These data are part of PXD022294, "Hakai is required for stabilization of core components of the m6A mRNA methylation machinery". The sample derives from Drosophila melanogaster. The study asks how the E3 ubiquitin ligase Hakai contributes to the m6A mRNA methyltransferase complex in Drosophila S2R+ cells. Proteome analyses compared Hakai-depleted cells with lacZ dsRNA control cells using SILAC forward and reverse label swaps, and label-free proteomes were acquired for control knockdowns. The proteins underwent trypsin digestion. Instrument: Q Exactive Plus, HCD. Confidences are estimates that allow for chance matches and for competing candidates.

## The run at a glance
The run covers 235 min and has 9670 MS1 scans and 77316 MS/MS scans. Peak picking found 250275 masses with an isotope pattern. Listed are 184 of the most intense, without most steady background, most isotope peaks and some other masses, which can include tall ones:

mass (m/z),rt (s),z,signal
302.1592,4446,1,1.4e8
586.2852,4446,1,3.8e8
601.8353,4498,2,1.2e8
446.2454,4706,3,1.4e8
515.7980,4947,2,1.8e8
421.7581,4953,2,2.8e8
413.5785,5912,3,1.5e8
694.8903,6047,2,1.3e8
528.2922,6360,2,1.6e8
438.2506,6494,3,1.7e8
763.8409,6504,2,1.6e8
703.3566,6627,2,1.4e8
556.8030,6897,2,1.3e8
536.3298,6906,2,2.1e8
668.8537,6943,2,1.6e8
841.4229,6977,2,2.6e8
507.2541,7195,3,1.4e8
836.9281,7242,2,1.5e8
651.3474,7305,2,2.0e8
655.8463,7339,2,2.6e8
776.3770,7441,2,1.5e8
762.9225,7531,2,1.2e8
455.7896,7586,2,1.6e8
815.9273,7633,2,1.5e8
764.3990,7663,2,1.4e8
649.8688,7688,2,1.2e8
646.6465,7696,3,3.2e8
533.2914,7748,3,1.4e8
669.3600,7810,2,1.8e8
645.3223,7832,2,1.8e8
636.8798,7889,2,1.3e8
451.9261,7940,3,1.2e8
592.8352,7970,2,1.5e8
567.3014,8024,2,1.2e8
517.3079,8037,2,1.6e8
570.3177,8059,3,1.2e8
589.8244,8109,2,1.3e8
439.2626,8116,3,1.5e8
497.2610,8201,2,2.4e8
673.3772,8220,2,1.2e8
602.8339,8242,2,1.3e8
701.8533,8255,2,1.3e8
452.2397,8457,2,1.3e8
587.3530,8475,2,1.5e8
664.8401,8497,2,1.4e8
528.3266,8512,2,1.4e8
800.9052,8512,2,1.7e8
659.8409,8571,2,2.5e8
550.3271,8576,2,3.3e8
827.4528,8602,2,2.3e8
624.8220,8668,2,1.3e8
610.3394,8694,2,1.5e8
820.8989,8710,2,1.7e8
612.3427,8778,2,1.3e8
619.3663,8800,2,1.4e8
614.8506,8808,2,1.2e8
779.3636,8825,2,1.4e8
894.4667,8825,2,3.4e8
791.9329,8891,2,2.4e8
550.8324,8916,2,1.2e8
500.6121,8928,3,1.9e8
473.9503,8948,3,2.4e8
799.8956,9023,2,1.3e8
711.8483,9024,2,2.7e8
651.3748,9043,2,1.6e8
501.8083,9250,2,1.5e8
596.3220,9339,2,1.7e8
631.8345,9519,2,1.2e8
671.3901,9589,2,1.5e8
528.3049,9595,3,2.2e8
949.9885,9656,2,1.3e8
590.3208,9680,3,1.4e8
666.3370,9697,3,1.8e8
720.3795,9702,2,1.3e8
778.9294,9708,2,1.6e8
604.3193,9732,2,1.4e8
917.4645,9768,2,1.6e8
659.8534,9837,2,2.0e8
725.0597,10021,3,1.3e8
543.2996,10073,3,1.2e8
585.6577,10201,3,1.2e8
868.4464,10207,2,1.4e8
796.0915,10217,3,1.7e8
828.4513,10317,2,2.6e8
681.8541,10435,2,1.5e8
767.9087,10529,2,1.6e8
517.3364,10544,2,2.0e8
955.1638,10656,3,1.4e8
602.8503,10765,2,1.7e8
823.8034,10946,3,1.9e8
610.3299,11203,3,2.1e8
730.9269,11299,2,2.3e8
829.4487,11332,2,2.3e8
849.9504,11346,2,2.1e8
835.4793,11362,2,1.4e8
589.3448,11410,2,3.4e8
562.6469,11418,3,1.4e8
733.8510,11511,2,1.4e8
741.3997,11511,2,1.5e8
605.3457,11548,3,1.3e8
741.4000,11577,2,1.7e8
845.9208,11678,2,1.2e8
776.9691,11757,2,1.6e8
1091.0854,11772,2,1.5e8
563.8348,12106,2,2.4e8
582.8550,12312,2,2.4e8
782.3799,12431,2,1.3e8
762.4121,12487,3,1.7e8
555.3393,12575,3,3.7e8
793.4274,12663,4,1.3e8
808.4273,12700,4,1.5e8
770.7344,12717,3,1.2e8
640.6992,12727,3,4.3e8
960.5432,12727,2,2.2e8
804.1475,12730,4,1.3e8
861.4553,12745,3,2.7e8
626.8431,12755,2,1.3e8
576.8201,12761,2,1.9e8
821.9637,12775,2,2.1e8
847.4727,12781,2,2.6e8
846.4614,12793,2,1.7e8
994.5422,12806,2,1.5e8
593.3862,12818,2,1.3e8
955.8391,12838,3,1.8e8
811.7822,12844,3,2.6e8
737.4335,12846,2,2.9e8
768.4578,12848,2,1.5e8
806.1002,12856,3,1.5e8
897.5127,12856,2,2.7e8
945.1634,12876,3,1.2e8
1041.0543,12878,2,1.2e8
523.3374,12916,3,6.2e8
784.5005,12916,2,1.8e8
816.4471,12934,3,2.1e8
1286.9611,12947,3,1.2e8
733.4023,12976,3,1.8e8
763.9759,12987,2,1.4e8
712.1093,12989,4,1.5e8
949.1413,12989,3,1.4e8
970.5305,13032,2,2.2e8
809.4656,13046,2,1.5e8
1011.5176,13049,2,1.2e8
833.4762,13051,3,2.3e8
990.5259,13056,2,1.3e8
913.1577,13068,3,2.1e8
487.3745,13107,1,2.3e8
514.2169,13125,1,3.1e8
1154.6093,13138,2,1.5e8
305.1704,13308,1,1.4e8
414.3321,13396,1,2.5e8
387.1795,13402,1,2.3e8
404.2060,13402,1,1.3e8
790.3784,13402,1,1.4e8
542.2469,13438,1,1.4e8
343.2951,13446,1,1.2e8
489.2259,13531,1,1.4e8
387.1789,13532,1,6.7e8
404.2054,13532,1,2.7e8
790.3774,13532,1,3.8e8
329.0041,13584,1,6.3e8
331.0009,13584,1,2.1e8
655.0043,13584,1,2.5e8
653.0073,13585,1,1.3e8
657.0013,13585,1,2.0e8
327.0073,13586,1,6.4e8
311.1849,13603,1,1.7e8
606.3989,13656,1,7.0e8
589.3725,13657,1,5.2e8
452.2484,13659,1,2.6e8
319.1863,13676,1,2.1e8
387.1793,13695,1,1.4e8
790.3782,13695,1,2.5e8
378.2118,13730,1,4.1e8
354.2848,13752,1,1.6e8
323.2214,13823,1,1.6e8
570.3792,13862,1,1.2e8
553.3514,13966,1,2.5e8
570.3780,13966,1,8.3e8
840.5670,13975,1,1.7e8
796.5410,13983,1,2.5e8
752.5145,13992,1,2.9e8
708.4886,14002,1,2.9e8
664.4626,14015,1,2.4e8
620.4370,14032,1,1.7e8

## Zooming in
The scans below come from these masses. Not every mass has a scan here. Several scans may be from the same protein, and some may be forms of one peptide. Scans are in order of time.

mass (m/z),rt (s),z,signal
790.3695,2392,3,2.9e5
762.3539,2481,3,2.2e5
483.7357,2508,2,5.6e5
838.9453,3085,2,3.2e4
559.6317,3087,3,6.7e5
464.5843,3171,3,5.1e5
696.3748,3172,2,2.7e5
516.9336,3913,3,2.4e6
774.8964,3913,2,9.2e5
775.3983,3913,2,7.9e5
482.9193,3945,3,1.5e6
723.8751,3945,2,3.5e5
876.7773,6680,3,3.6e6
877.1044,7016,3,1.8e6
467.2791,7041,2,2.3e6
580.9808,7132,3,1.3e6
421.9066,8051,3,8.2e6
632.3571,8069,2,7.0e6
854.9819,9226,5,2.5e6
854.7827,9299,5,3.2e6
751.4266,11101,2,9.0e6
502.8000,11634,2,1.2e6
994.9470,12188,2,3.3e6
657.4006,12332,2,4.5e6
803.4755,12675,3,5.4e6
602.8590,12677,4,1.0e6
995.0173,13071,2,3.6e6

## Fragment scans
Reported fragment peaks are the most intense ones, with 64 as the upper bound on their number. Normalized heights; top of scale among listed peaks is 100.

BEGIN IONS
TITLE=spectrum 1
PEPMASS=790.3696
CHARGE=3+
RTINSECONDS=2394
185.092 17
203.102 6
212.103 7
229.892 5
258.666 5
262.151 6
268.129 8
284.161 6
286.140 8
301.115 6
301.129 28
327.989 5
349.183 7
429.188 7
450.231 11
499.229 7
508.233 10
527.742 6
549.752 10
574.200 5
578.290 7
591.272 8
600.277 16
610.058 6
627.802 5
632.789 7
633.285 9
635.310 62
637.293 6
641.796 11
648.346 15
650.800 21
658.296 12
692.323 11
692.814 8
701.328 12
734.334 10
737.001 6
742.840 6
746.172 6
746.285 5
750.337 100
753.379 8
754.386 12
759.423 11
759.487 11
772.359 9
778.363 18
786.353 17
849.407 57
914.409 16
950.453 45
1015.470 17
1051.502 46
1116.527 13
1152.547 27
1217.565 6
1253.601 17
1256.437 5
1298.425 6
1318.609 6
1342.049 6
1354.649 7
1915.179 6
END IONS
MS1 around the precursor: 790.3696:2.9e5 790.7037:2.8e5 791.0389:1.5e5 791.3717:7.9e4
Top candidate: YHQTQQQTTTTTTVDGQTSSR - 99%
Explained peaks: 262.151 is y2, 349.183 is y3, 450.231 is y4, 578.290 is y5, 635.310 is y6, 750.337 is y7, 849.407 is y8, 950.453 is y9, 1051.502 is y10, 1152.547 is y11, 1253.601 is y12, 1354.649 is y13, 301.129 is b2, 429.188 is b3, 658.296 is b5, 786.353 is b6, 914.409 is b7, 1015.470 is b8, 508.233 is b8²⁺, 1217.565 is b10, 1318.609 is b11, 499.229 is b8-H2O²⁺, 549.752 is b9-H2O²⁺, 600.277 is b10-H2O²⁺, 650.800 is b11-H2O²⁺, 701.328 is b12-H2O²⁺, 185.092 is int. TT-H2O, 203.102 is int. TT, 301.115 is int. DGQ

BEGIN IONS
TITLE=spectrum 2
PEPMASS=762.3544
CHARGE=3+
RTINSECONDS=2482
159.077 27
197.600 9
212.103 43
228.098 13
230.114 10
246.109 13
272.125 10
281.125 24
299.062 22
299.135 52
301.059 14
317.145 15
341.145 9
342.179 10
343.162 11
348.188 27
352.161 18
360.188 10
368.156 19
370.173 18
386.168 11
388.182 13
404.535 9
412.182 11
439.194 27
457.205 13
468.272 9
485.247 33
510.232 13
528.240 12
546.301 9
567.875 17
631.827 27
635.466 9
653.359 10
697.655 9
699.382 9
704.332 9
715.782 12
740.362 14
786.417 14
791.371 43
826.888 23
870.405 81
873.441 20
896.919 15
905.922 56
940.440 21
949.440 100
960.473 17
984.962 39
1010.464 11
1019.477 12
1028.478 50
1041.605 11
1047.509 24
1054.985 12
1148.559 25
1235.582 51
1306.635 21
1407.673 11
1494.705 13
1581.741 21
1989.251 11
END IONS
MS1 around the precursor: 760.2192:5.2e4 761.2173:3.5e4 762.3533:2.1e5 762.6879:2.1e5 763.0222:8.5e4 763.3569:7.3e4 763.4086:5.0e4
Top candidate: ASASASASASSTASTSSSSTLHSGGK - 99%
Explained peaks: 348.188 is y4, 485.247 is y5, 699.382 is y7, 786.417 is y8, 873.441 is y9, 960.473 is y10, 1047.509 is y11, 1148.559 is y12, 1235.582 is y13, 1306.635 is y14, 1407.673 is y15, 1494.705 is y16, 1581.741 is y17, 791.371 is y17²⁺, 826.888 is y18²⁺, 870.405 is y19²⁺, 905.922 is y20²⁺, 949.440 is y21²⁺, 984.962 is y22²⁺, 1028.478 is y23²⁺, 159.077 is b2, 230.114 is b3, 317.145 is b4, 388.182 is b5, 704.332 is b9, 896.919 is y20-H2O²⁺, 940.440 is y21-H2O²⁺, 1019.477 is y23-H2O²⁺, 1054.985 is y24-H2O²⁺, 212.103 is b3-H2O, 299.135 is b4-H2O, 370.173 is b5-H2O, 457.205 is b6-H2O, 528.240 is b7-H2O, 360.188 is a5, 228.098 is int. SAS-H2O, 246.109 is int. SAS

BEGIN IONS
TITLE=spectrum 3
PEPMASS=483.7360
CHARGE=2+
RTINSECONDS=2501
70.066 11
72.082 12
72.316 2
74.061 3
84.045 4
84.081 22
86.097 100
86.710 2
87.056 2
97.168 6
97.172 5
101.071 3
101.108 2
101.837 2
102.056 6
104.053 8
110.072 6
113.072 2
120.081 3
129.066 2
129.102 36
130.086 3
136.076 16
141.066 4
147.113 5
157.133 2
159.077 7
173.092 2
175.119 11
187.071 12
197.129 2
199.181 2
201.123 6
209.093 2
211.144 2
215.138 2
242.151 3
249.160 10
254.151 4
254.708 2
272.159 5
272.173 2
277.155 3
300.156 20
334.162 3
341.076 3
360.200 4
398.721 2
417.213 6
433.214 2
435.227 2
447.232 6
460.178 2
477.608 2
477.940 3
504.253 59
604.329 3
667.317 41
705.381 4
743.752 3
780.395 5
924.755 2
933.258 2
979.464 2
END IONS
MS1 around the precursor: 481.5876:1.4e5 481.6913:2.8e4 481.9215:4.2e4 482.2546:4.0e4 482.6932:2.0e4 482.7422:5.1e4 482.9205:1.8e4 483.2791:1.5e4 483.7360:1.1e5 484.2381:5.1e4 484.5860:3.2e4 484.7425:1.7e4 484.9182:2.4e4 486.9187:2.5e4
Top candidate: ADLYGSANR - 99%
Explained peaks: 175.119 is y1, 360.200 is y3, 447.232 is y4, 504.253 is y5, 667.317 is y6, 334.162 is y6²⁺, 780.395 is y7, 187.071 is b2, 300.156 is b3, 159.077 is a2, 272.159 is a3, 249.160 is int. LY-CO, 277.155 is int. LY, 86.097 is immonium L/I, 87.056 is immonium N, 136.076 is immonium Y

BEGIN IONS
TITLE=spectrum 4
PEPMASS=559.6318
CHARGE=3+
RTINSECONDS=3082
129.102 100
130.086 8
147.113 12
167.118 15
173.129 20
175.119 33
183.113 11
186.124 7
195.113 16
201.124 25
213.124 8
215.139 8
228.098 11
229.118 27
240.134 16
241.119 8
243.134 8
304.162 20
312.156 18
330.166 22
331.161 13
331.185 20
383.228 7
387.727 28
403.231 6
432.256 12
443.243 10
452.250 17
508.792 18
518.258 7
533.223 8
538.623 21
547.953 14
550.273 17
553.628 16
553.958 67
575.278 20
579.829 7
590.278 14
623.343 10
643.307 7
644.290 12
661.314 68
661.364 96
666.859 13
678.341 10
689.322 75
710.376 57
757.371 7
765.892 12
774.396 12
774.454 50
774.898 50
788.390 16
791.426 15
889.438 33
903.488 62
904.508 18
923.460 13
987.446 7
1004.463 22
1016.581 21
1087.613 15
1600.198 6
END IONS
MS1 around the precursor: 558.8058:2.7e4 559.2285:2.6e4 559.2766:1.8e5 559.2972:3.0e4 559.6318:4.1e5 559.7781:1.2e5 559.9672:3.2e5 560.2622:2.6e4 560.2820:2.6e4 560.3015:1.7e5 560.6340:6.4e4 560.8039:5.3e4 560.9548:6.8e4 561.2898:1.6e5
Top candidate: KESSSAAIEITQKER - 99%
Explained peaks: 175.119 is y1, 304.162 is y2, 432.256 is y3, 661.364 is y5, 331.185 is y5²⁺, 774.454 is y6, 387.727 is y6²⁺, 903.488 is y7, 452.250 is y7²⁺, 1016.581 is y8, 508.792 is y8²⁺, 1087.613 is y9, 579.829 is y10²⁺, 623.343 is y11²⁺, 666.859 is y12²⁺, 710.376 is y13²⁺, 774.898 is y14²⁺, 590.278 is b6, 661.314 is b7, 331.161 is b7²⁺, 774.396 is b8, 443.243 is y7-H2O²⁺, 765.892 is y14-H2O²⁺, 240.134 is b2-H2O, 241.119 is b2-NH3, 643.307 is b7-H2O, 644.290 is b7-NH3, 757.371 is b8-NH3, 553.628 is precursor-H2O³⁺, 553.958 is precursor-NH3³⁺, 215.139 is int. IT, 243.134 is int. IE
Apparently also in the isolation window: IDTVNGDVER, 2+, precursor 559.28. Ions: 229.118 is b2, 330.166 is b3, 403.231 is y3, 518.258 is y4, 575.278 is y5, 689.322 is y6, 788.390 is y7, 889.438 is y8, 1004.463 is y9

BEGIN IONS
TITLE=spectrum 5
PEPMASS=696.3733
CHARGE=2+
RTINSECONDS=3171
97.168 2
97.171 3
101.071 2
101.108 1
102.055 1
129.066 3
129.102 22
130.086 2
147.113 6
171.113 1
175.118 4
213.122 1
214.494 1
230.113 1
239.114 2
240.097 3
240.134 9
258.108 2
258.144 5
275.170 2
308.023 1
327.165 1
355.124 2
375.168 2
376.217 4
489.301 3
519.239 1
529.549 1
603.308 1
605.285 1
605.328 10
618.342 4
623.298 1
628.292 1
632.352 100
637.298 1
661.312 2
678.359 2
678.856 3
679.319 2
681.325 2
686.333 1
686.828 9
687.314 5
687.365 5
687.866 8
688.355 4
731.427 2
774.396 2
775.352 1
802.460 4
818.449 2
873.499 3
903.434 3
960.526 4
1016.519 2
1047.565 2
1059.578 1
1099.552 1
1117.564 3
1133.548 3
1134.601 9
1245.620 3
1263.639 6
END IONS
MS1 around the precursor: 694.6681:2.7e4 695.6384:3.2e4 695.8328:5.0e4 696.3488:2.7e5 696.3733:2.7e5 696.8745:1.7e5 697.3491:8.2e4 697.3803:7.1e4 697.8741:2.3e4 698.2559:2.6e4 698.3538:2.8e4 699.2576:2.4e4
Compared with scan 4, this peptide measures about 285.14 Da lighter. Shared peaks include scan 4's b7 and b8. Moved by the same mass: scan 4's y3 to 147.113 (y1 here), y5 to 376.217 (y3 here), y6 to 489.301 (y4 here), y7 to 618.342 (y5 here), y8 to 731.427 (y6 here).
Top candidate: KESSSAAIEITQK - 99%
Explained peaks: 147.113 is y1, 275.170 is y2, 376.217 is y3, 489.301 is y4, 618.342 is y5, 731.427 is y6, 802.460 is y7, 873.499 is y8, 960.526 is y9, 1047.565 is y10, 1134.601 is y11, 1263.639 is y12, 258.144 is b2, 519.239 is b5, 661.312 is b7, 774.396 is b8, 903.434 is b9, 1016.519 is b10, 1117.564 is b11, 1245.620 is b12, 129.102 is y1-H2O, 130.086 is y1-NH3, 240.134 is b2-H2O, 327.165 is b3-H2O, 1099.552 is b11-H2O, 101.108 is a1, 687.365 is precursor-H2O²⁺, 230.113 is int. SAA, 101.071 is immonium Q, 102.055 is immonium E

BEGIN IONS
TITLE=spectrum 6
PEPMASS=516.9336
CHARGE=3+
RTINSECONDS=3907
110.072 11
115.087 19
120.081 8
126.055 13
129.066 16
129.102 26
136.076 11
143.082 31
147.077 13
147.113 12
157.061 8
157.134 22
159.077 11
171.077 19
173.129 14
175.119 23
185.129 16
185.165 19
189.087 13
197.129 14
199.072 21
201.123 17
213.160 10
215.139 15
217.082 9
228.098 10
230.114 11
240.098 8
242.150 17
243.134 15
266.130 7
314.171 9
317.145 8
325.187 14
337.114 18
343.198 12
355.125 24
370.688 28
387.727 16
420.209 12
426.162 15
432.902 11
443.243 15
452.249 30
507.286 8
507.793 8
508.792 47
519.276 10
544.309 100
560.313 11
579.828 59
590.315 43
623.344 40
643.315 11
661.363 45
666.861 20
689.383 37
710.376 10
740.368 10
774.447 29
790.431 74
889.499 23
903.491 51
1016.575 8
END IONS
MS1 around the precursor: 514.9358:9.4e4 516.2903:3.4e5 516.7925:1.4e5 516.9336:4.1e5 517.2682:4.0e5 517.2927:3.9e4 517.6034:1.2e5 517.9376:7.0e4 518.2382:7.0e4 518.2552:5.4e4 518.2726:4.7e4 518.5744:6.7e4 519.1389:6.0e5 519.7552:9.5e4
Against scan 4, this peptide measures about 128.09 Da lighter. Shared peaks include scan 4's y7, y7²⁺, y8, y8²⁺, y10²⁺, y11²⁺, y12²⁺ and y13²⁺.
Top candidate: ESSSAAIEITQKER - 99%
Explained peaks: 175.119 is y1, 560.313 is y4, 661.363 is y5, 774.447 is y6, 387.727 is y6²⁺, 903.491 is y7, 452.249 is y7²⁺, 1016.575 is y8, 508.792 is y8²⁺, 544.309 is y9²⁺, 579.828 is y10²⁺, 623.344 is y11²⁺, 666.861 is y12²⁺, 710.376 is y13²⁺, 217.082 is b2, 443.243 is y7-H2O²⁺, 199.072 is b2-H2O, 189.087 is a2, 157.134 is int. AI-CO, 159.077 is int. SA, 185.129 is int. AI, 197.129 is int. IT-H2O, 215.139 is int. IT, 230.114 is int. TQ, 243.134 is int. IE, 314.171 is int. AIE, 317.145 is int. SSAA
Apparently also in the isolation window: AAVTVAVTGDK, 2+, precursor 516.29. Ions: 143.082 is b2, 147.113 is y1, 242.150 is b3, 343.198 is b4, 420.209 is y4, 519.276 is y5, 590.315 is y6, 689.383 is y7, 790.431 is y8, 889.499 is y9

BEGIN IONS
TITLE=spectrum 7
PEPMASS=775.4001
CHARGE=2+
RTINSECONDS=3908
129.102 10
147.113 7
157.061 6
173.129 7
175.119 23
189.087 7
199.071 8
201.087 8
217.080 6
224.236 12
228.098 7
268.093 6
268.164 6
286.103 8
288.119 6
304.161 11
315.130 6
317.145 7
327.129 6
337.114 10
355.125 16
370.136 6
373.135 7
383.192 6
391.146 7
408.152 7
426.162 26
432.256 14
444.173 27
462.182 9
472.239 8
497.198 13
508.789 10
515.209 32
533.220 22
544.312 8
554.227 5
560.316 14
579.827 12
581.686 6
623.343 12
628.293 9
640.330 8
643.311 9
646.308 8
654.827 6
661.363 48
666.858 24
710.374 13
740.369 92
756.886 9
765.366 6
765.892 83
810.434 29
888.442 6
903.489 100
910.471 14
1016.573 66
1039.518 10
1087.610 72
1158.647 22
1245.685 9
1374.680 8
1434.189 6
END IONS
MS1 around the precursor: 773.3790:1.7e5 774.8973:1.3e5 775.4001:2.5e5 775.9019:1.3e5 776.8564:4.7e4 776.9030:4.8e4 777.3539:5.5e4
Top candidate: ESSSAAIEITQKER picked at isotope +1 - 99%
Explained peaks: 175.119 is y1, 304.161 is y2, 432.256 is y3, 560.316 is y4, 661.363 is y5, 903.489 is y7, 1016.573 is y8, 508.789 is y8²⁺, 1087.610 is y9, 544.312 is y9²⁺, 1158.647 is y10, 579.827 is y10²⁺, 1245.685 is y11, 623.343 is y11²⁺, 666.858 is y12²⁺, 710.374 is y13²⁺, 217.080 is b2, 391.146 is b4, 462.182 is b5, 533.220 is b6, 646.308 is b7, 1374.680 is b13, 199.071 is b2-H2O, 286.103 is b3-H2O, 373.135 is b4-H2O, 444.173 is b5-H2O, 515.209 is b6-H2O, 628.293 is b7-H2O, 189.087 is a2, 765.892 is precursor-H2O²⁺, 317.145 is int. SSAA, 472.239 is int. EITQ

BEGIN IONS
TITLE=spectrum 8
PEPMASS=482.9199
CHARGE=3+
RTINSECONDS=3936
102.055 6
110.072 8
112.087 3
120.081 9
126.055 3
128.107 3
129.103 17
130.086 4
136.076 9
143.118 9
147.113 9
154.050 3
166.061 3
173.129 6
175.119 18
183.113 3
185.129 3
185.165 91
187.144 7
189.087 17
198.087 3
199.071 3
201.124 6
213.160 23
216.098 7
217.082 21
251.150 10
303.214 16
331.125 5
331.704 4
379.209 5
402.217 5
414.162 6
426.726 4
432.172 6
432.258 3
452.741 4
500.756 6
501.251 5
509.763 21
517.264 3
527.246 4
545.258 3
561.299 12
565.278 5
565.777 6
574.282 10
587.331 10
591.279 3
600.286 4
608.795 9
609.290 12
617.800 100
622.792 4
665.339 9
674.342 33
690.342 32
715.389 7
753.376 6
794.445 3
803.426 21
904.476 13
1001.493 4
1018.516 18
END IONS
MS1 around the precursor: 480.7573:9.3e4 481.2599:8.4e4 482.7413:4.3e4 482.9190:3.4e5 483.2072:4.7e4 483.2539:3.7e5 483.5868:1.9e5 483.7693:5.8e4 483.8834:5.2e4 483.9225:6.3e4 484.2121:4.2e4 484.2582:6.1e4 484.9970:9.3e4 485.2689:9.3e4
Top candidate: VLSENTLEEEKR - 99%
Explained peaks: 175.119 is y1, 303.214 is y2, 432.258 is y3, 561.299 is y4, 690.342 is y5, 803.426 is y6, 402.217 is y6²⁺, 904.476 is y7, 452.741 is y7²⁺, 1018.516 is y8, 509.763 is y8²⁺, 574.282 is y9²⁺, 617.800 is y10²⁺, 674.342 is y11²⁺, 213.160 is b2, 1001.493 is y8-NH3, 500.756 is y8-H2O²⁺, 501.251 is y8-NH3²⁺, 565.278 is y9-H2O²⁺, 608.795 is y10-H2O²⁺, 609.290 is y10-NH3²⁺, 665.339 is y11-H2O²⁺, 185.165 is a2, 173.129 is int. LS-CO, 183.113 is int. LS-H2O, 189.087 is int. SE-CO, 198.087 is int. NT-H2O, 199.071 is int. SE-H2O, 201.124 is int. LS, 216.098 is int. NT, 217.082 is int. SE, 331.125 is int. SEN, 432.172 is int. SENT, 102.055 is immonium E, 112.087 is immonium R-NH3, 565.777 is y9-H2O²⁺ isotope

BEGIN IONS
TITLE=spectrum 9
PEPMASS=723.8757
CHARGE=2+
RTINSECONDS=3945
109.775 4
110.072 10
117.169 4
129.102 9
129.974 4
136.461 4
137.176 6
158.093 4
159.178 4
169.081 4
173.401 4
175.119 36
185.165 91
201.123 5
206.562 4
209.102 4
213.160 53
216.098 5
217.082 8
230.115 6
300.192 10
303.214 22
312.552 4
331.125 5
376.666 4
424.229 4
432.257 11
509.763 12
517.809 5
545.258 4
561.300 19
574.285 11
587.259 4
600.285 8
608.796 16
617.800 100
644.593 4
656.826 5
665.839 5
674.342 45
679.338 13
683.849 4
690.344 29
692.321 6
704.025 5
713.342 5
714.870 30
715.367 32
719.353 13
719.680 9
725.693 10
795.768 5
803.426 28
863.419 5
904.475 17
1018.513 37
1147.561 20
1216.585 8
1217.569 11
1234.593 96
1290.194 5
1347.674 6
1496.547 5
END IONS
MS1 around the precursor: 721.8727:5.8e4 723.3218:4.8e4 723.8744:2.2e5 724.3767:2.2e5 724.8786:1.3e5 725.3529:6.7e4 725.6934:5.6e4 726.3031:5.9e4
The same neutral mass as scan 8, at another charge and at about the same time. Shared peaks include that scan's y5, y6, y7, y8, y8²⁺, y9²⁺, y10²⁺ and y11²⁺.
Top candidate: VLSENTLEEEKR - 99%
Explained peaks: 175.119 is y1, 303.214 is y2, 432.257 is y3, 561.300 is y4, 690.344 is y5, 803.426 is y6, 904.475 is y7, 1018.513 is y8, 509.763 is y8²⁺, 1147.561 is y9, 574.285 is y9²⁺, 1234.593 is y10, 617.800 is y10²⁺, 1347.674 is y11, 674.342 is y11²⁺, 213.160 is b2, 300.192 is b3, 158.093 is y1-NH3, 1216.585 is y10-H2O, 1217.569 is y10-NH3, 608.796 is y10-H2O²⁺, 185.165 is a2, 714.870 is precursor-H2O²⁺, 715.367 is precursor-NH3²⁺, 201.123 is int. LS, 216.098 is int. NT, 217.082 is int. SE, 331.125 is int. SEN

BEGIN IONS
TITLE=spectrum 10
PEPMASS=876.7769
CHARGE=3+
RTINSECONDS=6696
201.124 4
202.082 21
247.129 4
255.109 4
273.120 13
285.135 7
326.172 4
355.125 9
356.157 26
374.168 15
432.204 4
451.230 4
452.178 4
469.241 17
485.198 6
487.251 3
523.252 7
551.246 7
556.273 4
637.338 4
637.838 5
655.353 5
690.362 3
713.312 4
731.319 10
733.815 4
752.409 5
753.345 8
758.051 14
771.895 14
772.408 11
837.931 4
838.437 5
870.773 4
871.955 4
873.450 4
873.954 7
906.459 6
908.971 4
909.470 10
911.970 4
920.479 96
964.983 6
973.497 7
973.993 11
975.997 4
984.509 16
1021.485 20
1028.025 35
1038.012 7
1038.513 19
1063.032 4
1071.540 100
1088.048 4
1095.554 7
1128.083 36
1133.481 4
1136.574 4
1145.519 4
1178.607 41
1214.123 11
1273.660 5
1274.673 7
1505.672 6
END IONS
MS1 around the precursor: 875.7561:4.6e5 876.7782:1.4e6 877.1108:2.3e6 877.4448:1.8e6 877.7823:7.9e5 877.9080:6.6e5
Top candidate: NSATISSQPTVYQRPPEPQPQFR - 99%
Explained peaks: 772.408 is y6, 451.230 is y7²⁺, 1095.554 is y9, 690.362 is y11²⁺, 771.895 is y12²⁺, 871.955 is y14²⁺, 920.479 is y15²⁺, 984.509 is y16²⁺, 1028.025 is y17²⁺, 1071.540 is y18²⁺, 1128.083 is y19²⁺, 1178.607 is y20²⁺, 1214.123 is y21²⁺, 202.082 is b2, 273.120 is b3, 374.168 is b4, 487.251 is b5, 911.970 is y15-NH3²⁺, 975.997 is y16-NH3²⁺, 1063.032 is y18-NH3²⁺, 255.109 is b3-H2O, 356.157 is b4-H2O, 469.241 is b5-H2O, 556.273 is b6-H2O, 870.773 is precursor-H2O³⁺, 201.124 is int. IS

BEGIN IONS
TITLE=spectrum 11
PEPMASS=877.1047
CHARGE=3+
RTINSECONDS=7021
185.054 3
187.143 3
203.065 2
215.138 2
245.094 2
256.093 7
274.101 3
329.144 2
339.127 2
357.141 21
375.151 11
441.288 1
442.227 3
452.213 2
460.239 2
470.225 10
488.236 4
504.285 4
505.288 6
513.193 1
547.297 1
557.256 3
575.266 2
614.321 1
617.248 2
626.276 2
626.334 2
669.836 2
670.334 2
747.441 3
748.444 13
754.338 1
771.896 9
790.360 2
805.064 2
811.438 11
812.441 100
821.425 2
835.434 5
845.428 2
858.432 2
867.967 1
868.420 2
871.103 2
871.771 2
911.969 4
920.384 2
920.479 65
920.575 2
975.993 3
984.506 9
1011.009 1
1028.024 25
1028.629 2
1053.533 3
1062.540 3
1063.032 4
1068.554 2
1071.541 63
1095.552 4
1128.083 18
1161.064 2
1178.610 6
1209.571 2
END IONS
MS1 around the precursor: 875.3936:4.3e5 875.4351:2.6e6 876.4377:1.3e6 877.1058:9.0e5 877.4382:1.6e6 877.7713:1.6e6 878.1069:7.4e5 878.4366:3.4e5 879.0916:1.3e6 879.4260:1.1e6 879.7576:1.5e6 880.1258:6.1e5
Compared with scan 10, the neutral mass is about 0.98 Da heavier. Recurring here: that scan's y9, y12²⁺, y15²⁺, y16²⁺, y17²⁺, y18²⁺, y19²⁺ and y20²⁺. Moved by the same mass: scan 10's b2 to 203.065, b3 to 274.101, b4 to 375.151, b5 to 488.236.
Top candidate: N[Deamidated]SATISSQPTVYQRPPEPQPQFR - 99%
Explained peaks: 547.297 is y4, 1095.552 is y9, 626.334 is y10²⁺, 771.896 is y12²⁺, 821.425 is y13²⁺, 920.479 is y15²⁺, 984.506 is y16²⁺, 1028.024 is y17²⁺, 1071.541 is y18²⁺, 1128.083 is y19²⁺, 1178.610 is y20²⁺, 203.065 is b2, 274.101 is b3, 375.151 is b4, 488.236 is b5, 575.266 is b6, 790.360 is b8, 442.227 is y7-H2O²⁺, 911.969 is y15-NH3²⁺, 975.993 is y16-NH3²⁺, 1062.540 is y18-H2O²⁺, 1063.032 is y18-NH3²⁺, 185.054 is b2-H2O, 256.093 is b3-H2O, 357.141 is b4-H2O, 470.225 is b5-H2O, 557.256 is b6-H2O, 460.239 is a5, 871.103 is precursor-H2O³⁺, 187.143 is int. TI-CO, 215.138 is int. TI, 452.213 is int. PEPQ

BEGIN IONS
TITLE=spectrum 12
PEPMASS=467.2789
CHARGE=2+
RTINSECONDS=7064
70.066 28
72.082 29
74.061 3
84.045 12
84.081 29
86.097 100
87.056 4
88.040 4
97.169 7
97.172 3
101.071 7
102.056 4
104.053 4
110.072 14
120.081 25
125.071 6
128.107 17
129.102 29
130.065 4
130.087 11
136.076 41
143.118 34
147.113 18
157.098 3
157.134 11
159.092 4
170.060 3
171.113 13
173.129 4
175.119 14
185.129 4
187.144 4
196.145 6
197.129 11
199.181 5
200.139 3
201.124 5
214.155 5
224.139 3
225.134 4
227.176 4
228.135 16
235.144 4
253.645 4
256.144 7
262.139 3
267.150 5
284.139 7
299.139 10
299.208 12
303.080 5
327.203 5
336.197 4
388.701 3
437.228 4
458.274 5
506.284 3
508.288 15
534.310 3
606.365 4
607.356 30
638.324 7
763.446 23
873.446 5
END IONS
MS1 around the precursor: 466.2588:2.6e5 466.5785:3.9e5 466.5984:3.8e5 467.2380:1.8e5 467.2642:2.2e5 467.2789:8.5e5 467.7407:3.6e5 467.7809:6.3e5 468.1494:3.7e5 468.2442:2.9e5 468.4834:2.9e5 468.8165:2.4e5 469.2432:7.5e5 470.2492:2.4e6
Top candidate: GLGVVGIYR - 98%
Explained peaks: 175.119 is y1, 508.288 is y4, 607.356 is y5, 763.446 is y7, 171.113 is b2, 228.135 is b3, 327.203 is b4, 143.118 is a2, 200.139 is a3, 299.208 is a4, 458.274 is precursor-H2O²⁺, 129.102 is int. GV-CO, 157.098 is int. GV, 72.082 is immonium V, 86.097 is immonium L/I, 136.076 is immonium Y

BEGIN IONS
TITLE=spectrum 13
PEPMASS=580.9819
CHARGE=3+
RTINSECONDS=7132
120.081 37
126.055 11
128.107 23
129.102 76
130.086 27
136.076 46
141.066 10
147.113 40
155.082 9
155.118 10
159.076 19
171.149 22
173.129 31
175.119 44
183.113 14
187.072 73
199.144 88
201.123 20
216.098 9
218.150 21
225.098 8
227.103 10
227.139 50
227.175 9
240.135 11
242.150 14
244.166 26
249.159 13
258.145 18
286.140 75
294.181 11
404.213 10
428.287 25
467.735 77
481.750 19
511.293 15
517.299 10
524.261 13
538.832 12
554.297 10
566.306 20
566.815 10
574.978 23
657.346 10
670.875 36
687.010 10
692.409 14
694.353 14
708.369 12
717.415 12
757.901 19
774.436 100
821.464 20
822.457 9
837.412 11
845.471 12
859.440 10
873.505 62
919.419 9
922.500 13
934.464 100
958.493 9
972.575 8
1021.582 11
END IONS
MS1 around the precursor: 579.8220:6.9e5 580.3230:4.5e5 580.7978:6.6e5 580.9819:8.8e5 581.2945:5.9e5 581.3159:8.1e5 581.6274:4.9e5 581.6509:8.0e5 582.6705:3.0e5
Top candidate: QSVLYESLQQHPLAK - 90%
Explained peaks: 147.113 is y1, 218.150 is y2, 428.287 is y4, 821.464 is y7, 1021.582 is y9, 511.293 is y9²⁺, 657.346 is y11²⁺, 216.098 is b2, 129.102 is y1-H2O, 130.086 is y1-NH3, 201.123 is y2-NH3, 566.815 is y10-H2O²⁺, 574.978 is precursor-H2O³⁺, 136.076 is immonium Y

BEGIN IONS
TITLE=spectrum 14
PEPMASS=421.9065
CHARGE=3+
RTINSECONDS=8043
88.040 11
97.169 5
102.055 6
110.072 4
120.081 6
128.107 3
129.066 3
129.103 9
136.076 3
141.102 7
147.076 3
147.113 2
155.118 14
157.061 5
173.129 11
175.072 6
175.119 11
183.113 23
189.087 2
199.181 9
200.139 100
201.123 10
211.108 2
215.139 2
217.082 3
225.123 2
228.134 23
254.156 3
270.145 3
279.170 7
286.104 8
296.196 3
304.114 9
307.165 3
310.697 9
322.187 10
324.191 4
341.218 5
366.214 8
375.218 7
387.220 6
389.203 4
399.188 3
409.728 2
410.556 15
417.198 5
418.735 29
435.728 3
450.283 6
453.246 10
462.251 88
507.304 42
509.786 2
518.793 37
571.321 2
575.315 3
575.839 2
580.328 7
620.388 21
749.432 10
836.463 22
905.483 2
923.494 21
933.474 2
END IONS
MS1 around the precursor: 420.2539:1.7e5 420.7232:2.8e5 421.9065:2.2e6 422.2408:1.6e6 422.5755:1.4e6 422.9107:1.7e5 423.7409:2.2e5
Top candidate: NLISSEIGKFR - 99%
Explained peaks: 175.119 is y1, 322.187 is y2, 450.283 is y3, 507.304 is y4, 254.156 is y4²⁺, 620.388 is y5, 310.697 is y5²⁺, 749.432 is y6, 375.218 is y6²⁺, 836.463 is y7, 418.735 is y7²⁺, 923.494 is y8, 462.251 is y8²⁺, 518.793 is y9²⁺, 228.134 is b2, 341.218 is b3, 366.214 is y6-H2O²⁺, 409.728 is y7-H2O²⁺, 905.483 is y8-H2O, 453.246 is y8-H2O²⁺, 509.786 is y9-H2O²⁺, 211.108 is b2-NH3, 324.191 is b3-NH3, 200.139 is a2, 147.076 is int. SS-CO, 157.061 is int. SS-H2O, 173.129 is int. IS-CO, 175.072 is int. SS, 183.113 is int. IS-H2O, 189.087 is int. SE-CO, 201.123 is int. IS, 217.082 is int. SE, 286.104 is int. SSE-H2O, 304.114 is int. SSE, 417.198 is int. ISSE, 102.055 is immonium E, 120.081 is immonium F

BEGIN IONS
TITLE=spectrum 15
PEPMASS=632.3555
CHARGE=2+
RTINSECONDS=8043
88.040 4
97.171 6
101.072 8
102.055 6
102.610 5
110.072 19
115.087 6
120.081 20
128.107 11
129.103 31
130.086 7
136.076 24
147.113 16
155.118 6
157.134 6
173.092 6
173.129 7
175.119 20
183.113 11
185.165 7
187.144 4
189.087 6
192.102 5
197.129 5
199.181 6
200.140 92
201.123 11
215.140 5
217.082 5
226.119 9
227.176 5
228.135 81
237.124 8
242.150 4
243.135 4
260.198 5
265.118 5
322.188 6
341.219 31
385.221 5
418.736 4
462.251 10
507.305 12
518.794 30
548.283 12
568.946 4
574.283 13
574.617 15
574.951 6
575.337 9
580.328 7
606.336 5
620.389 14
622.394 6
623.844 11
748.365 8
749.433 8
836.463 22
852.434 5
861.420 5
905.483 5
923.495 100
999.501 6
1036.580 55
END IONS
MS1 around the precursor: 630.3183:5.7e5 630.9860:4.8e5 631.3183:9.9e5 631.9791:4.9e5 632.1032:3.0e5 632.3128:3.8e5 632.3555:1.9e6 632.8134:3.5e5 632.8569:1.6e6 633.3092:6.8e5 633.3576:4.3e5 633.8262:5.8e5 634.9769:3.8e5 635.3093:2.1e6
Same neutral mass as scan 14, at another charge and at about the same time. The peaks in common include that scan's y4, y5, y6, y7, y7²⁺, y8, y8²⁺ and y9²⁺.
Top candidate: NLISSEIGKFR - 99%
Explained peaks: 175.119 is y1, 322.188 is y2, 507.305 is y4, 620.389 is y5, 749.433 is y6, 836.463 is y7, 418.736 is y7²⁺, 923.495 is y8, 462.251 is y8²⁺, 1036.580 is y9, 518.794 is y9²⁺, 575.337 is y10²⁺, 228.135 is b2, 341.219 is b3, 905.483 is y8-H2O, 200.140 is a2, 623.844 is precursor-NH3²⁺, 173.129 is int. IS-CO, 183.113 is int. IS-H2O, 189.087 is int. SE-CO, 199.181 is int. LI-CO, 201.123 is int. IS, 215.140 is int. EI-CO, 217.082 is int. SE, 227.176 is int. LI, 243.135 is int. EI, 102.055 is immonium E, 120.081 is immonium F

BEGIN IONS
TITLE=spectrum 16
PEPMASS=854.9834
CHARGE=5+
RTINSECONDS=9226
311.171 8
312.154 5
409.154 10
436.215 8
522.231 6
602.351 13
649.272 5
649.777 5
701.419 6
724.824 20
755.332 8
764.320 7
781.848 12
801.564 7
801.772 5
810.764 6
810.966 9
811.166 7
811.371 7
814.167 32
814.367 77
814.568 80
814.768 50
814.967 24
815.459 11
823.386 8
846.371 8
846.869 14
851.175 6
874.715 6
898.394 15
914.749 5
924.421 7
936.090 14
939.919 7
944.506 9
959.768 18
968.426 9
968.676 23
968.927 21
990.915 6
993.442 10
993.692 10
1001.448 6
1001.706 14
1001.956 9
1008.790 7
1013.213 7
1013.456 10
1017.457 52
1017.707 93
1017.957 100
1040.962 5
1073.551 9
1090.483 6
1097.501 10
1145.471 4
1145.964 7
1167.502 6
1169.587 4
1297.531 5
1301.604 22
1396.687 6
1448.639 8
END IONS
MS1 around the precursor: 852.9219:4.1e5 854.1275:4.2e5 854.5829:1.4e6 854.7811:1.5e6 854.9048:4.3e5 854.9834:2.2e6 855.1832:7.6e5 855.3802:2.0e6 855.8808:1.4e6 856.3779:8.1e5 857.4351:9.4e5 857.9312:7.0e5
Top candidate: SNPVDEKTEDEFAIAQM[Oxidation]HEFLEEHKHEFEGFDSSSR picked at isotope +3 - 75% / SN[Deamidated]PVDEKTEDEFAIAQM[Oxidation]HEFLEEHKHEFEGFDSSSR picked at isotope +2 - 10%
Either deamidation, or the instrument picked a heavier isotope.
Explained peaks under the best match: 436.215 is y4, 755.332 is y7, 1297.531 is y11, 649.272 is y11²⁺, 781.848 is y13²⁺, 846.371 is y14²⁺, 1040.962 is y17²⁺, 874.715 is y21³⁺, 898.394 is y22³⁺, 936.090 is y23³⁺, 959.768 is y24³⁺, 1008.790 is y25³⁺, 814.167 is y34⁵⁺, 649.777 is y11²⁺ isotope, 814.367 is y34⁵⁺ isotope, 814.568 is y34⁵⁺ 2nd isotope, 814.768 is y34⁵⁺ 3rd isotope, 846.869 is y14²⁺ isotope

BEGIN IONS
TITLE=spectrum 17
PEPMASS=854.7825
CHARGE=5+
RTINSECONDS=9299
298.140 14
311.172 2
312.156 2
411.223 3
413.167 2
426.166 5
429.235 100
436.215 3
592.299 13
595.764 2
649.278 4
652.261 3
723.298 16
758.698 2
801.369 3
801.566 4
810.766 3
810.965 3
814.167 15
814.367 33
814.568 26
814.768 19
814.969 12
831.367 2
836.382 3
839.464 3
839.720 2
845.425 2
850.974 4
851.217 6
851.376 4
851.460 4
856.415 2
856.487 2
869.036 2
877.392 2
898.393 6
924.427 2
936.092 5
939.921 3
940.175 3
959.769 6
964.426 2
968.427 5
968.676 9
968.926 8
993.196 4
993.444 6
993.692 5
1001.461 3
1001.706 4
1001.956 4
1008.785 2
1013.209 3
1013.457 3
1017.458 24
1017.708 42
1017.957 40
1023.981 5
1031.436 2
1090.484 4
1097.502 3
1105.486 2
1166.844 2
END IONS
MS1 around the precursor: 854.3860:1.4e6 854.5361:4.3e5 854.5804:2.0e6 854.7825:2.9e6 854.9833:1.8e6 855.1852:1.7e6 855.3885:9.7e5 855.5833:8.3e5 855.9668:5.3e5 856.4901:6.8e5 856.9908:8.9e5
Top candidate: SNPVDEKTEDEFAIAQM[Oxidation]HEFLEEHKHEFEGFDSSSR picked at isotope +2 - 55%
Explained peaks: 436.215 is y4, 1031.436 is y9, 649.278 is y11²⁺, 1105.486 is y18²⁺, 898.393 is y22³⁺, 936.092 is y23³⁺, 959.769 is y24³⁺, 1008.785 is y25³⁺, 1166.844 is y29³⁺, 814.167 is y34⁵⁺, 723.298 is b13-NH3²⁺, 850.974 is precursor-NH3⁵⁺, 814.367 is y34⁵⁺ isotope, 814.568 is y34⁵⁺ 2nd isotope, 814.768 is y34⁵⁺ 3rd isotope

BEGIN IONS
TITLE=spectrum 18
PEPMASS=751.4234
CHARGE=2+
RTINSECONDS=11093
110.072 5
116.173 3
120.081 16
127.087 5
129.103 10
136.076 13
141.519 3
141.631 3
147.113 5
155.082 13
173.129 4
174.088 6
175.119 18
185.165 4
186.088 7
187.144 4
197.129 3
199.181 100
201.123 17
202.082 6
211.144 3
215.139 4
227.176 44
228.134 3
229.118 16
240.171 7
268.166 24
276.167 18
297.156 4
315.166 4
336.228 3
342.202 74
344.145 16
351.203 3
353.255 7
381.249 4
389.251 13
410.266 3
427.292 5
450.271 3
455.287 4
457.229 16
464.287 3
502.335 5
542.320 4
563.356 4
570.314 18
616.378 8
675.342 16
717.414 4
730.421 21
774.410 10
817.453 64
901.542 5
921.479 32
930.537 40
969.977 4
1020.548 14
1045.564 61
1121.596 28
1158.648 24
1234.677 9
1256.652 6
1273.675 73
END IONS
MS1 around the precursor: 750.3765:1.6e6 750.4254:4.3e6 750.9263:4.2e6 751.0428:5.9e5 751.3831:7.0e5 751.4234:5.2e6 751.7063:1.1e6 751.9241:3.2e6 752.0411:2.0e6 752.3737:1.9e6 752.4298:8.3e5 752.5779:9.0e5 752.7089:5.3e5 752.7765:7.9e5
Top candidate: GPIITVFVGNISER - 99%
Explained peaks: 175.119 is y1, 675.342 is y6, 774.410 is y7, 921.479 is y8, 1020.548 is y9, 1121.596 is y10, 1234.677 is y11, 155.082 is b2, 268.166 is b3, 381.249 is b4, 464.287 is b5-H2O, 563.356 is b6-H2O, 127.087 is a2, 240.171 is a3, 353.255 is a4, 297.156 is int. NIS-H2O, 315.166 is int. NIS, 427.292 is int. IITV, 120.081 is immonium F

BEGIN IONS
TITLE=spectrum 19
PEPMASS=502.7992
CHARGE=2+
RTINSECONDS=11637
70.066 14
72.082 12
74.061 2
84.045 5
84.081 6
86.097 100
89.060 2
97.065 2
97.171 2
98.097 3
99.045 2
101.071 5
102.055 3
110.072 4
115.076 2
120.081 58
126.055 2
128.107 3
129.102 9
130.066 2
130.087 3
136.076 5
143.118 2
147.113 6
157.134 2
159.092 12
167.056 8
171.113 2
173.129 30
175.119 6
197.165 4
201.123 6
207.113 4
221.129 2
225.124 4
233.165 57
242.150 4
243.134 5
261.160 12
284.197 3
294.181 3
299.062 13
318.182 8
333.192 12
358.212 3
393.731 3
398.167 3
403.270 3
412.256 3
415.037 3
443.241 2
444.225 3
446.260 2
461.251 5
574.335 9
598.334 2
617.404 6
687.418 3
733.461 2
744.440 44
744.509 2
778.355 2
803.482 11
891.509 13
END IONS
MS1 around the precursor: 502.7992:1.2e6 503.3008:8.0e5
Top candidate: LFGLLQWK - 99%
Explained peaks: 147.113 is y1, 333.192 is y2, 461.251 is y3, 574.335 is y4, 687.418 is y5, 744.440 is y6, 891.509 is y7, 446.260 is y7²⁺, 261.160 is b2, 318.182 is b3, 129.102 is y1-H2O, 130.087 is y1-NH3, 443.241 is y3-H2O, 444.225 is y3-NH3, 233.165 is a2, 143.118 is int. GL-CO, 171.113 is int. GL, 242.150 is int. LQ, 284.197 is int. GLL, 412.256 is int. GLLQ, 84.045 is immonium Q-NH3, 84.081 is immonium K-NH3, 86.097 is immonium L/I, 101.071 is immonium Q, 120.081 is immonium F, 159.092 is immonium W

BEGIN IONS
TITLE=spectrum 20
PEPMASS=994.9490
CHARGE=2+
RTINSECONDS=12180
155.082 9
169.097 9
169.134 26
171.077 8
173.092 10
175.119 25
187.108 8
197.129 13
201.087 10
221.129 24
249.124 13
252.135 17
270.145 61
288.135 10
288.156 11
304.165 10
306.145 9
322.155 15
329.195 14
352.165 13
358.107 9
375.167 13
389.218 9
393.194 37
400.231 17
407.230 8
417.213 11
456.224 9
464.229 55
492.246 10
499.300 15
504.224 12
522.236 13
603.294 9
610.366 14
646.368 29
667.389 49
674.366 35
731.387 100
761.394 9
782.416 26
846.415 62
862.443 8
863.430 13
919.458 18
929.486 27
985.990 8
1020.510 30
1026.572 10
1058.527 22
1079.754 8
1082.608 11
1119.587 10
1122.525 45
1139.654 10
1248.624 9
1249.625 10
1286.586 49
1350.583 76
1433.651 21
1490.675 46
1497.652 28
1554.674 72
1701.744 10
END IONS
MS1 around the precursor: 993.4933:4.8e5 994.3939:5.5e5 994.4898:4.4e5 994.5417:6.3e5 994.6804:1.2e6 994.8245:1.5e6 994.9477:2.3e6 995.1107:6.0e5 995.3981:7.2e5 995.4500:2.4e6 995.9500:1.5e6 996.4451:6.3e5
Top candidate: VSTFGFC[Nethylmaleimide]EFDGPIAAM[Oxidation]R - 99%
Explained peaks: 175.119 is y1, 322.155 is y2, 393.194 is y3, 464.229 is y4, 674.366 is y6, 731.387 is y7, 846.415 is y8, 1122.525 is y10, 1350.583 is y11, 1497.652 is y12, 1554.674 is y13, 1701.744 is y14, 187.108 is b2, 288.156 is b3, 492.246 is b5, 329.195 is y3-CH4SO, 400.231 is y4-CH4SO, 610.366 is y6-CH4SO, 667.389 is y7-CH4SO, 782.416 is y8-CH4SO, 929.486 is y9-CH4SO, 1058.527 is y10-CH4SO, 1286.586 is y11-CH4SO, 1433.651 is y12-CH4SO, 1490.675 is y13-CH4SO, 169.097 is b2-H2O, 270.145 is b3-H2O, 417.213 is b4-H2O, 155.082 is int. GP, 221.129 is int. TF-CO, 249.124 is int. TF, 288.135 is int. TFG-H2O, 306.145 is int. TFG, 352.165 is int. FGF, 358.107 is int. C[Nethylmaleimide]E

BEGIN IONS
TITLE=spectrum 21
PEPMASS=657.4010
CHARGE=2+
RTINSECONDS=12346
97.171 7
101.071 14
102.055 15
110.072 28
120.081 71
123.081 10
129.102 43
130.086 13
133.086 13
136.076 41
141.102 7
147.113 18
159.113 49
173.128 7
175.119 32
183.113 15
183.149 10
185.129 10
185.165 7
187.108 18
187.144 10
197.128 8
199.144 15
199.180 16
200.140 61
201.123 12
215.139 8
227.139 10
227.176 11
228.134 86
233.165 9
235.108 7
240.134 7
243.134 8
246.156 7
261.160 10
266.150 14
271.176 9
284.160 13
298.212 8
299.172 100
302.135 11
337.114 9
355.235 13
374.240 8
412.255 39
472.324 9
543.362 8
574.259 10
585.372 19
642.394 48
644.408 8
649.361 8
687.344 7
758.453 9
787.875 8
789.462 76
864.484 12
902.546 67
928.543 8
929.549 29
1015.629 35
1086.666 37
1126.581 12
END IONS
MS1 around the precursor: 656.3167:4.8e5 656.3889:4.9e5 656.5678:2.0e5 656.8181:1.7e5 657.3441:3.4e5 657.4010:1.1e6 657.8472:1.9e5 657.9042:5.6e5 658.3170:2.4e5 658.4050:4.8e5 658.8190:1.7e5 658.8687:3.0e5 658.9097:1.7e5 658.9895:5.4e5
Top candidate: NLAIIFGPSIIR - 99%
Explained peaks: 175.119 is y1, 585.372 is y5, 642.394 is y6, 789.462 is y7, 902.546 is y8, 1015.629 is y9, 1086.666 is y10, 228.134 is b2, 299.172 is b3, 412.255 is b4, 200.140 is a2, 271.176 is a3, 173.128 is int. SI-CO, 183.113 is int. SI-H2O, 185.129 is int. LA, 199.180 is int. II-CO, 201.123 is int. SI, 227.176 is int. II, 233.165 is int. IF-CO, 261.160 is int. IF, 298.212 is int. LAI, 120.081 is immonium F

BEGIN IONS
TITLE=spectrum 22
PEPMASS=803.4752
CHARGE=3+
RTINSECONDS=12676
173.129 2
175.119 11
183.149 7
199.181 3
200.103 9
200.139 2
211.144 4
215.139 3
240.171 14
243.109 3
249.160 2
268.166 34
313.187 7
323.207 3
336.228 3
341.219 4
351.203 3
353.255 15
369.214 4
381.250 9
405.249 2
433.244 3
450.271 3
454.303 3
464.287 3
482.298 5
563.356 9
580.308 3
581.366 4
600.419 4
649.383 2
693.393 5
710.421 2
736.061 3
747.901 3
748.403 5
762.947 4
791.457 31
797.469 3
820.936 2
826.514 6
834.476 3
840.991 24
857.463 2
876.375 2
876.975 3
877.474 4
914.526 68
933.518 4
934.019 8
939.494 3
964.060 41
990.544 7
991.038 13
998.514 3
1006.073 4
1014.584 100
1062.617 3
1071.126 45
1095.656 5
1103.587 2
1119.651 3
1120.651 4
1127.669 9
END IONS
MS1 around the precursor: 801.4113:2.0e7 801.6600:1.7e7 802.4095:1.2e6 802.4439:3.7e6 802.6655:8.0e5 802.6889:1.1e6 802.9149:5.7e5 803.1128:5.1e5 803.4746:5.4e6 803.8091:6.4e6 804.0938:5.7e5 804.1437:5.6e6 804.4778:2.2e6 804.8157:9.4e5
Compared with scan 18, the neutral mass is about 906.57 Da heavier. Shared peaks include that scan's b3, b4 and y1.
Top candidate: GPIITVFVGNISERVPEALLKR - 99%
Explained peaks: 175.119 is y1, 600.419 is y5, 826.514 is y7, 649.383 is y11²⁺, 762.947 is y13²⁺, 791.457 is y14²⁺, 840.991 is y15²⁺, 914.526 is y16²⁺, 964.060 is y17²⁺, 1014.584 is y18²⁺, 1071.126 is y19²⁺, 1127.669 is y20²⁺, 268.166 is b3, 381.250 is b4, 482.298 is b5, 581.366 is b6, 200.139 is y3-NH3²⁺, 405.249 is y7-NH3²⁺, 1006.073 is y18-NH3²⁺, 1062.617 is y19-NH3²⁺, 464.287 is b5-H2O, 563.356 is b6-H2O, 710.421 is b7-H2O, 240.171 is a3, 353.255 is a4, 454.303 is a5, 797.469 is precursor-H2O³⁺, 183.149 is int. PI-CO, 211.144 is int. PI, 215.139 is int. IT

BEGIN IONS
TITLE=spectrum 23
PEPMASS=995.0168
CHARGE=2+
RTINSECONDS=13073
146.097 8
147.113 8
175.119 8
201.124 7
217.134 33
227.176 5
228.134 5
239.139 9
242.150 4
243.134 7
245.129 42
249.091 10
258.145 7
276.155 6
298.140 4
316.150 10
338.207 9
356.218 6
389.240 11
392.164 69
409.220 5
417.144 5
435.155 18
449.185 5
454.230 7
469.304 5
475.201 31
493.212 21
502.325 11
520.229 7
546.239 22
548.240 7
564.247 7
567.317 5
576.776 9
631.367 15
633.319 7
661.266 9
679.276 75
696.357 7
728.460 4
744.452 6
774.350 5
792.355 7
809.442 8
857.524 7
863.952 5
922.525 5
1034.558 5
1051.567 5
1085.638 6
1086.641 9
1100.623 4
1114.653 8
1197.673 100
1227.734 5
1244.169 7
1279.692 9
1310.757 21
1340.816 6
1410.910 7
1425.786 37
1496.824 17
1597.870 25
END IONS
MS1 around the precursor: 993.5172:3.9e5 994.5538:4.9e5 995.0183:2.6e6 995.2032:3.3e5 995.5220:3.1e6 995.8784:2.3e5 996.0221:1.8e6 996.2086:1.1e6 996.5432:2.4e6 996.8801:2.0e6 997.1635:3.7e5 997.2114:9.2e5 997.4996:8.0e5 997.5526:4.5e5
Top candidate: no confident match

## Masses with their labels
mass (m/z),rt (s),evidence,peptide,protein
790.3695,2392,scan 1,YHQTQQQTTTTTTVDGQTSSR,RhoGAP19D
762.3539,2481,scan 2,ASASASASASSTASTSSSSTLHSGGK,RhoGAP19D
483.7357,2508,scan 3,ADLYGSANR,BcDNA.LD23634 (Q9V3Y5)
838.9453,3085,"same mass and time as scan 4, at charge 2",KESSSAAIEITQKER,BcDNA.LD23634 (Q9V3Y5)
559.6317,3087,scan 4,KESSSAAIEITQKER,BcDNA.LD23634 (Q9V3Y5)
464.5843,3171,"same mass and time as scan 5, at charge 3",KESSSAAIEITQK,BcDNA.LD23634 (Q9V3Y5)
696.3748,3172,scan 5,KESSSAAIEITQK,BcDNA.LD23634 (Q9V3Y5)
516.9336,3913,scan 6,ESSSAAIEITQKER,BcDNA.LD23634 (Q9V3Y5)
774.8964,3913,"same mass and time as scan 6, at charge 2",ESSSAAIEITQKER,BcDNA.LD23634 (Q9V3Y5)
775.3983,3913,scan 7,ESSSAAIEITQKER picked at isotope +1,BcDNA.LD23634 (Q9V3Y5)
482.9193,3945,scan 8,VLSENTLEEEKR,BcDNA.LD23634 (Q9V3Y5)
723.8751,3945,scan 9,VLSENTLEEEKR,BcDNA.LD23634 (Q9V3Y5)
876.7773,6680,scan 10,NSATISSQPTVYQRPPEPQPQFR,BcDNA.LD23634 (Q9V3Y5)
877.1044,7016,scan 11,N[Deamidated]SATISSQPTVYQRPPEPQPQFR,BcDNA.LD23634 (Q9V3Y5)
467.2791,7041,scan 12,GLGVVGIYR,RhoGAP19D
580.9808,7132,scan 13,QSVLYESLQQHPLAK,RhoGAP19D
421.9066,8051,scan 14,NLISSEIGKFR,BcDNA.LD23634 (Q9V3Y5)
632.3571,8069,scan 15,NLISSEIGKFR,BcDNA.LD23634 (Q9V3Y5)
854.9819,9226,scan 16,SNPVDEKTEDEFAIAQM[Oxidation]HEFLEEHKHEFEGFDSSSR picked at isotope +3 (uncertain),BcDNA.LD23634 (Q9V3Y5)
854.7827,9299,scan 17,SNPVDEKTEDEFAIAQM[Oxidation]HEFLEEHKHEFEGFDSSSR picked at isotope +2 (uncertain),"BcDNA.LD23634 (Q9V3Y5), if the peptide is right"
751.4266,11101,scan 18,GPIITVFVGNISER,BcDNA.LD23634 (Q9V3Y5)
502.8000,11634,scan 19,LFGLLQWK,RhoGAP19D
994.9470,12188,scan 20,VSTFGFC[Nethylmaleimide]EFDGPIAAM[Oxidation]R,BcDNA.LD23634 (Q9V3Y5)
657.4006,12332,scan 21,NLAIIFGPSIIR,RhoGAP19D
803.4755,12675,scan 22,GPIITVFVGNISERVPEALLKR,BcDNA.LD23634 (Q9V3Y5)
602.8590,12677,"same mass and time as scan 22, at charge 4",GPIITVFVGNISERVPEALLKR,BcDNA.LD23634 (Q9V3Y5)
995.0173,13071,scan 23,unlabelled,-

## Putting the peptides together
- Scans 1, 2, 12, 13, 19 and 21: 6 peptides of Rho GTPase activating protein at 19D, isoform D (RhoGAP19D, X2JEI9). These scans cover residues 664-699, 1075-1082, 1253-1261, 1375-1386 and 1577-1602 of its 2206 residues.
- Scans 3, 4, 5, 6, 7, 8, 9, 10, 11, 14, 15, 16, 18, 20 and 22: 11 peptides of BcDNA.LD23634 (BcDNA.LD23634, Q9V3Y5). These scans cover residues 35-79, 93-109, 150-194, 208-230 and 331-345 of its 998 residues. Scan 17 may belong here too.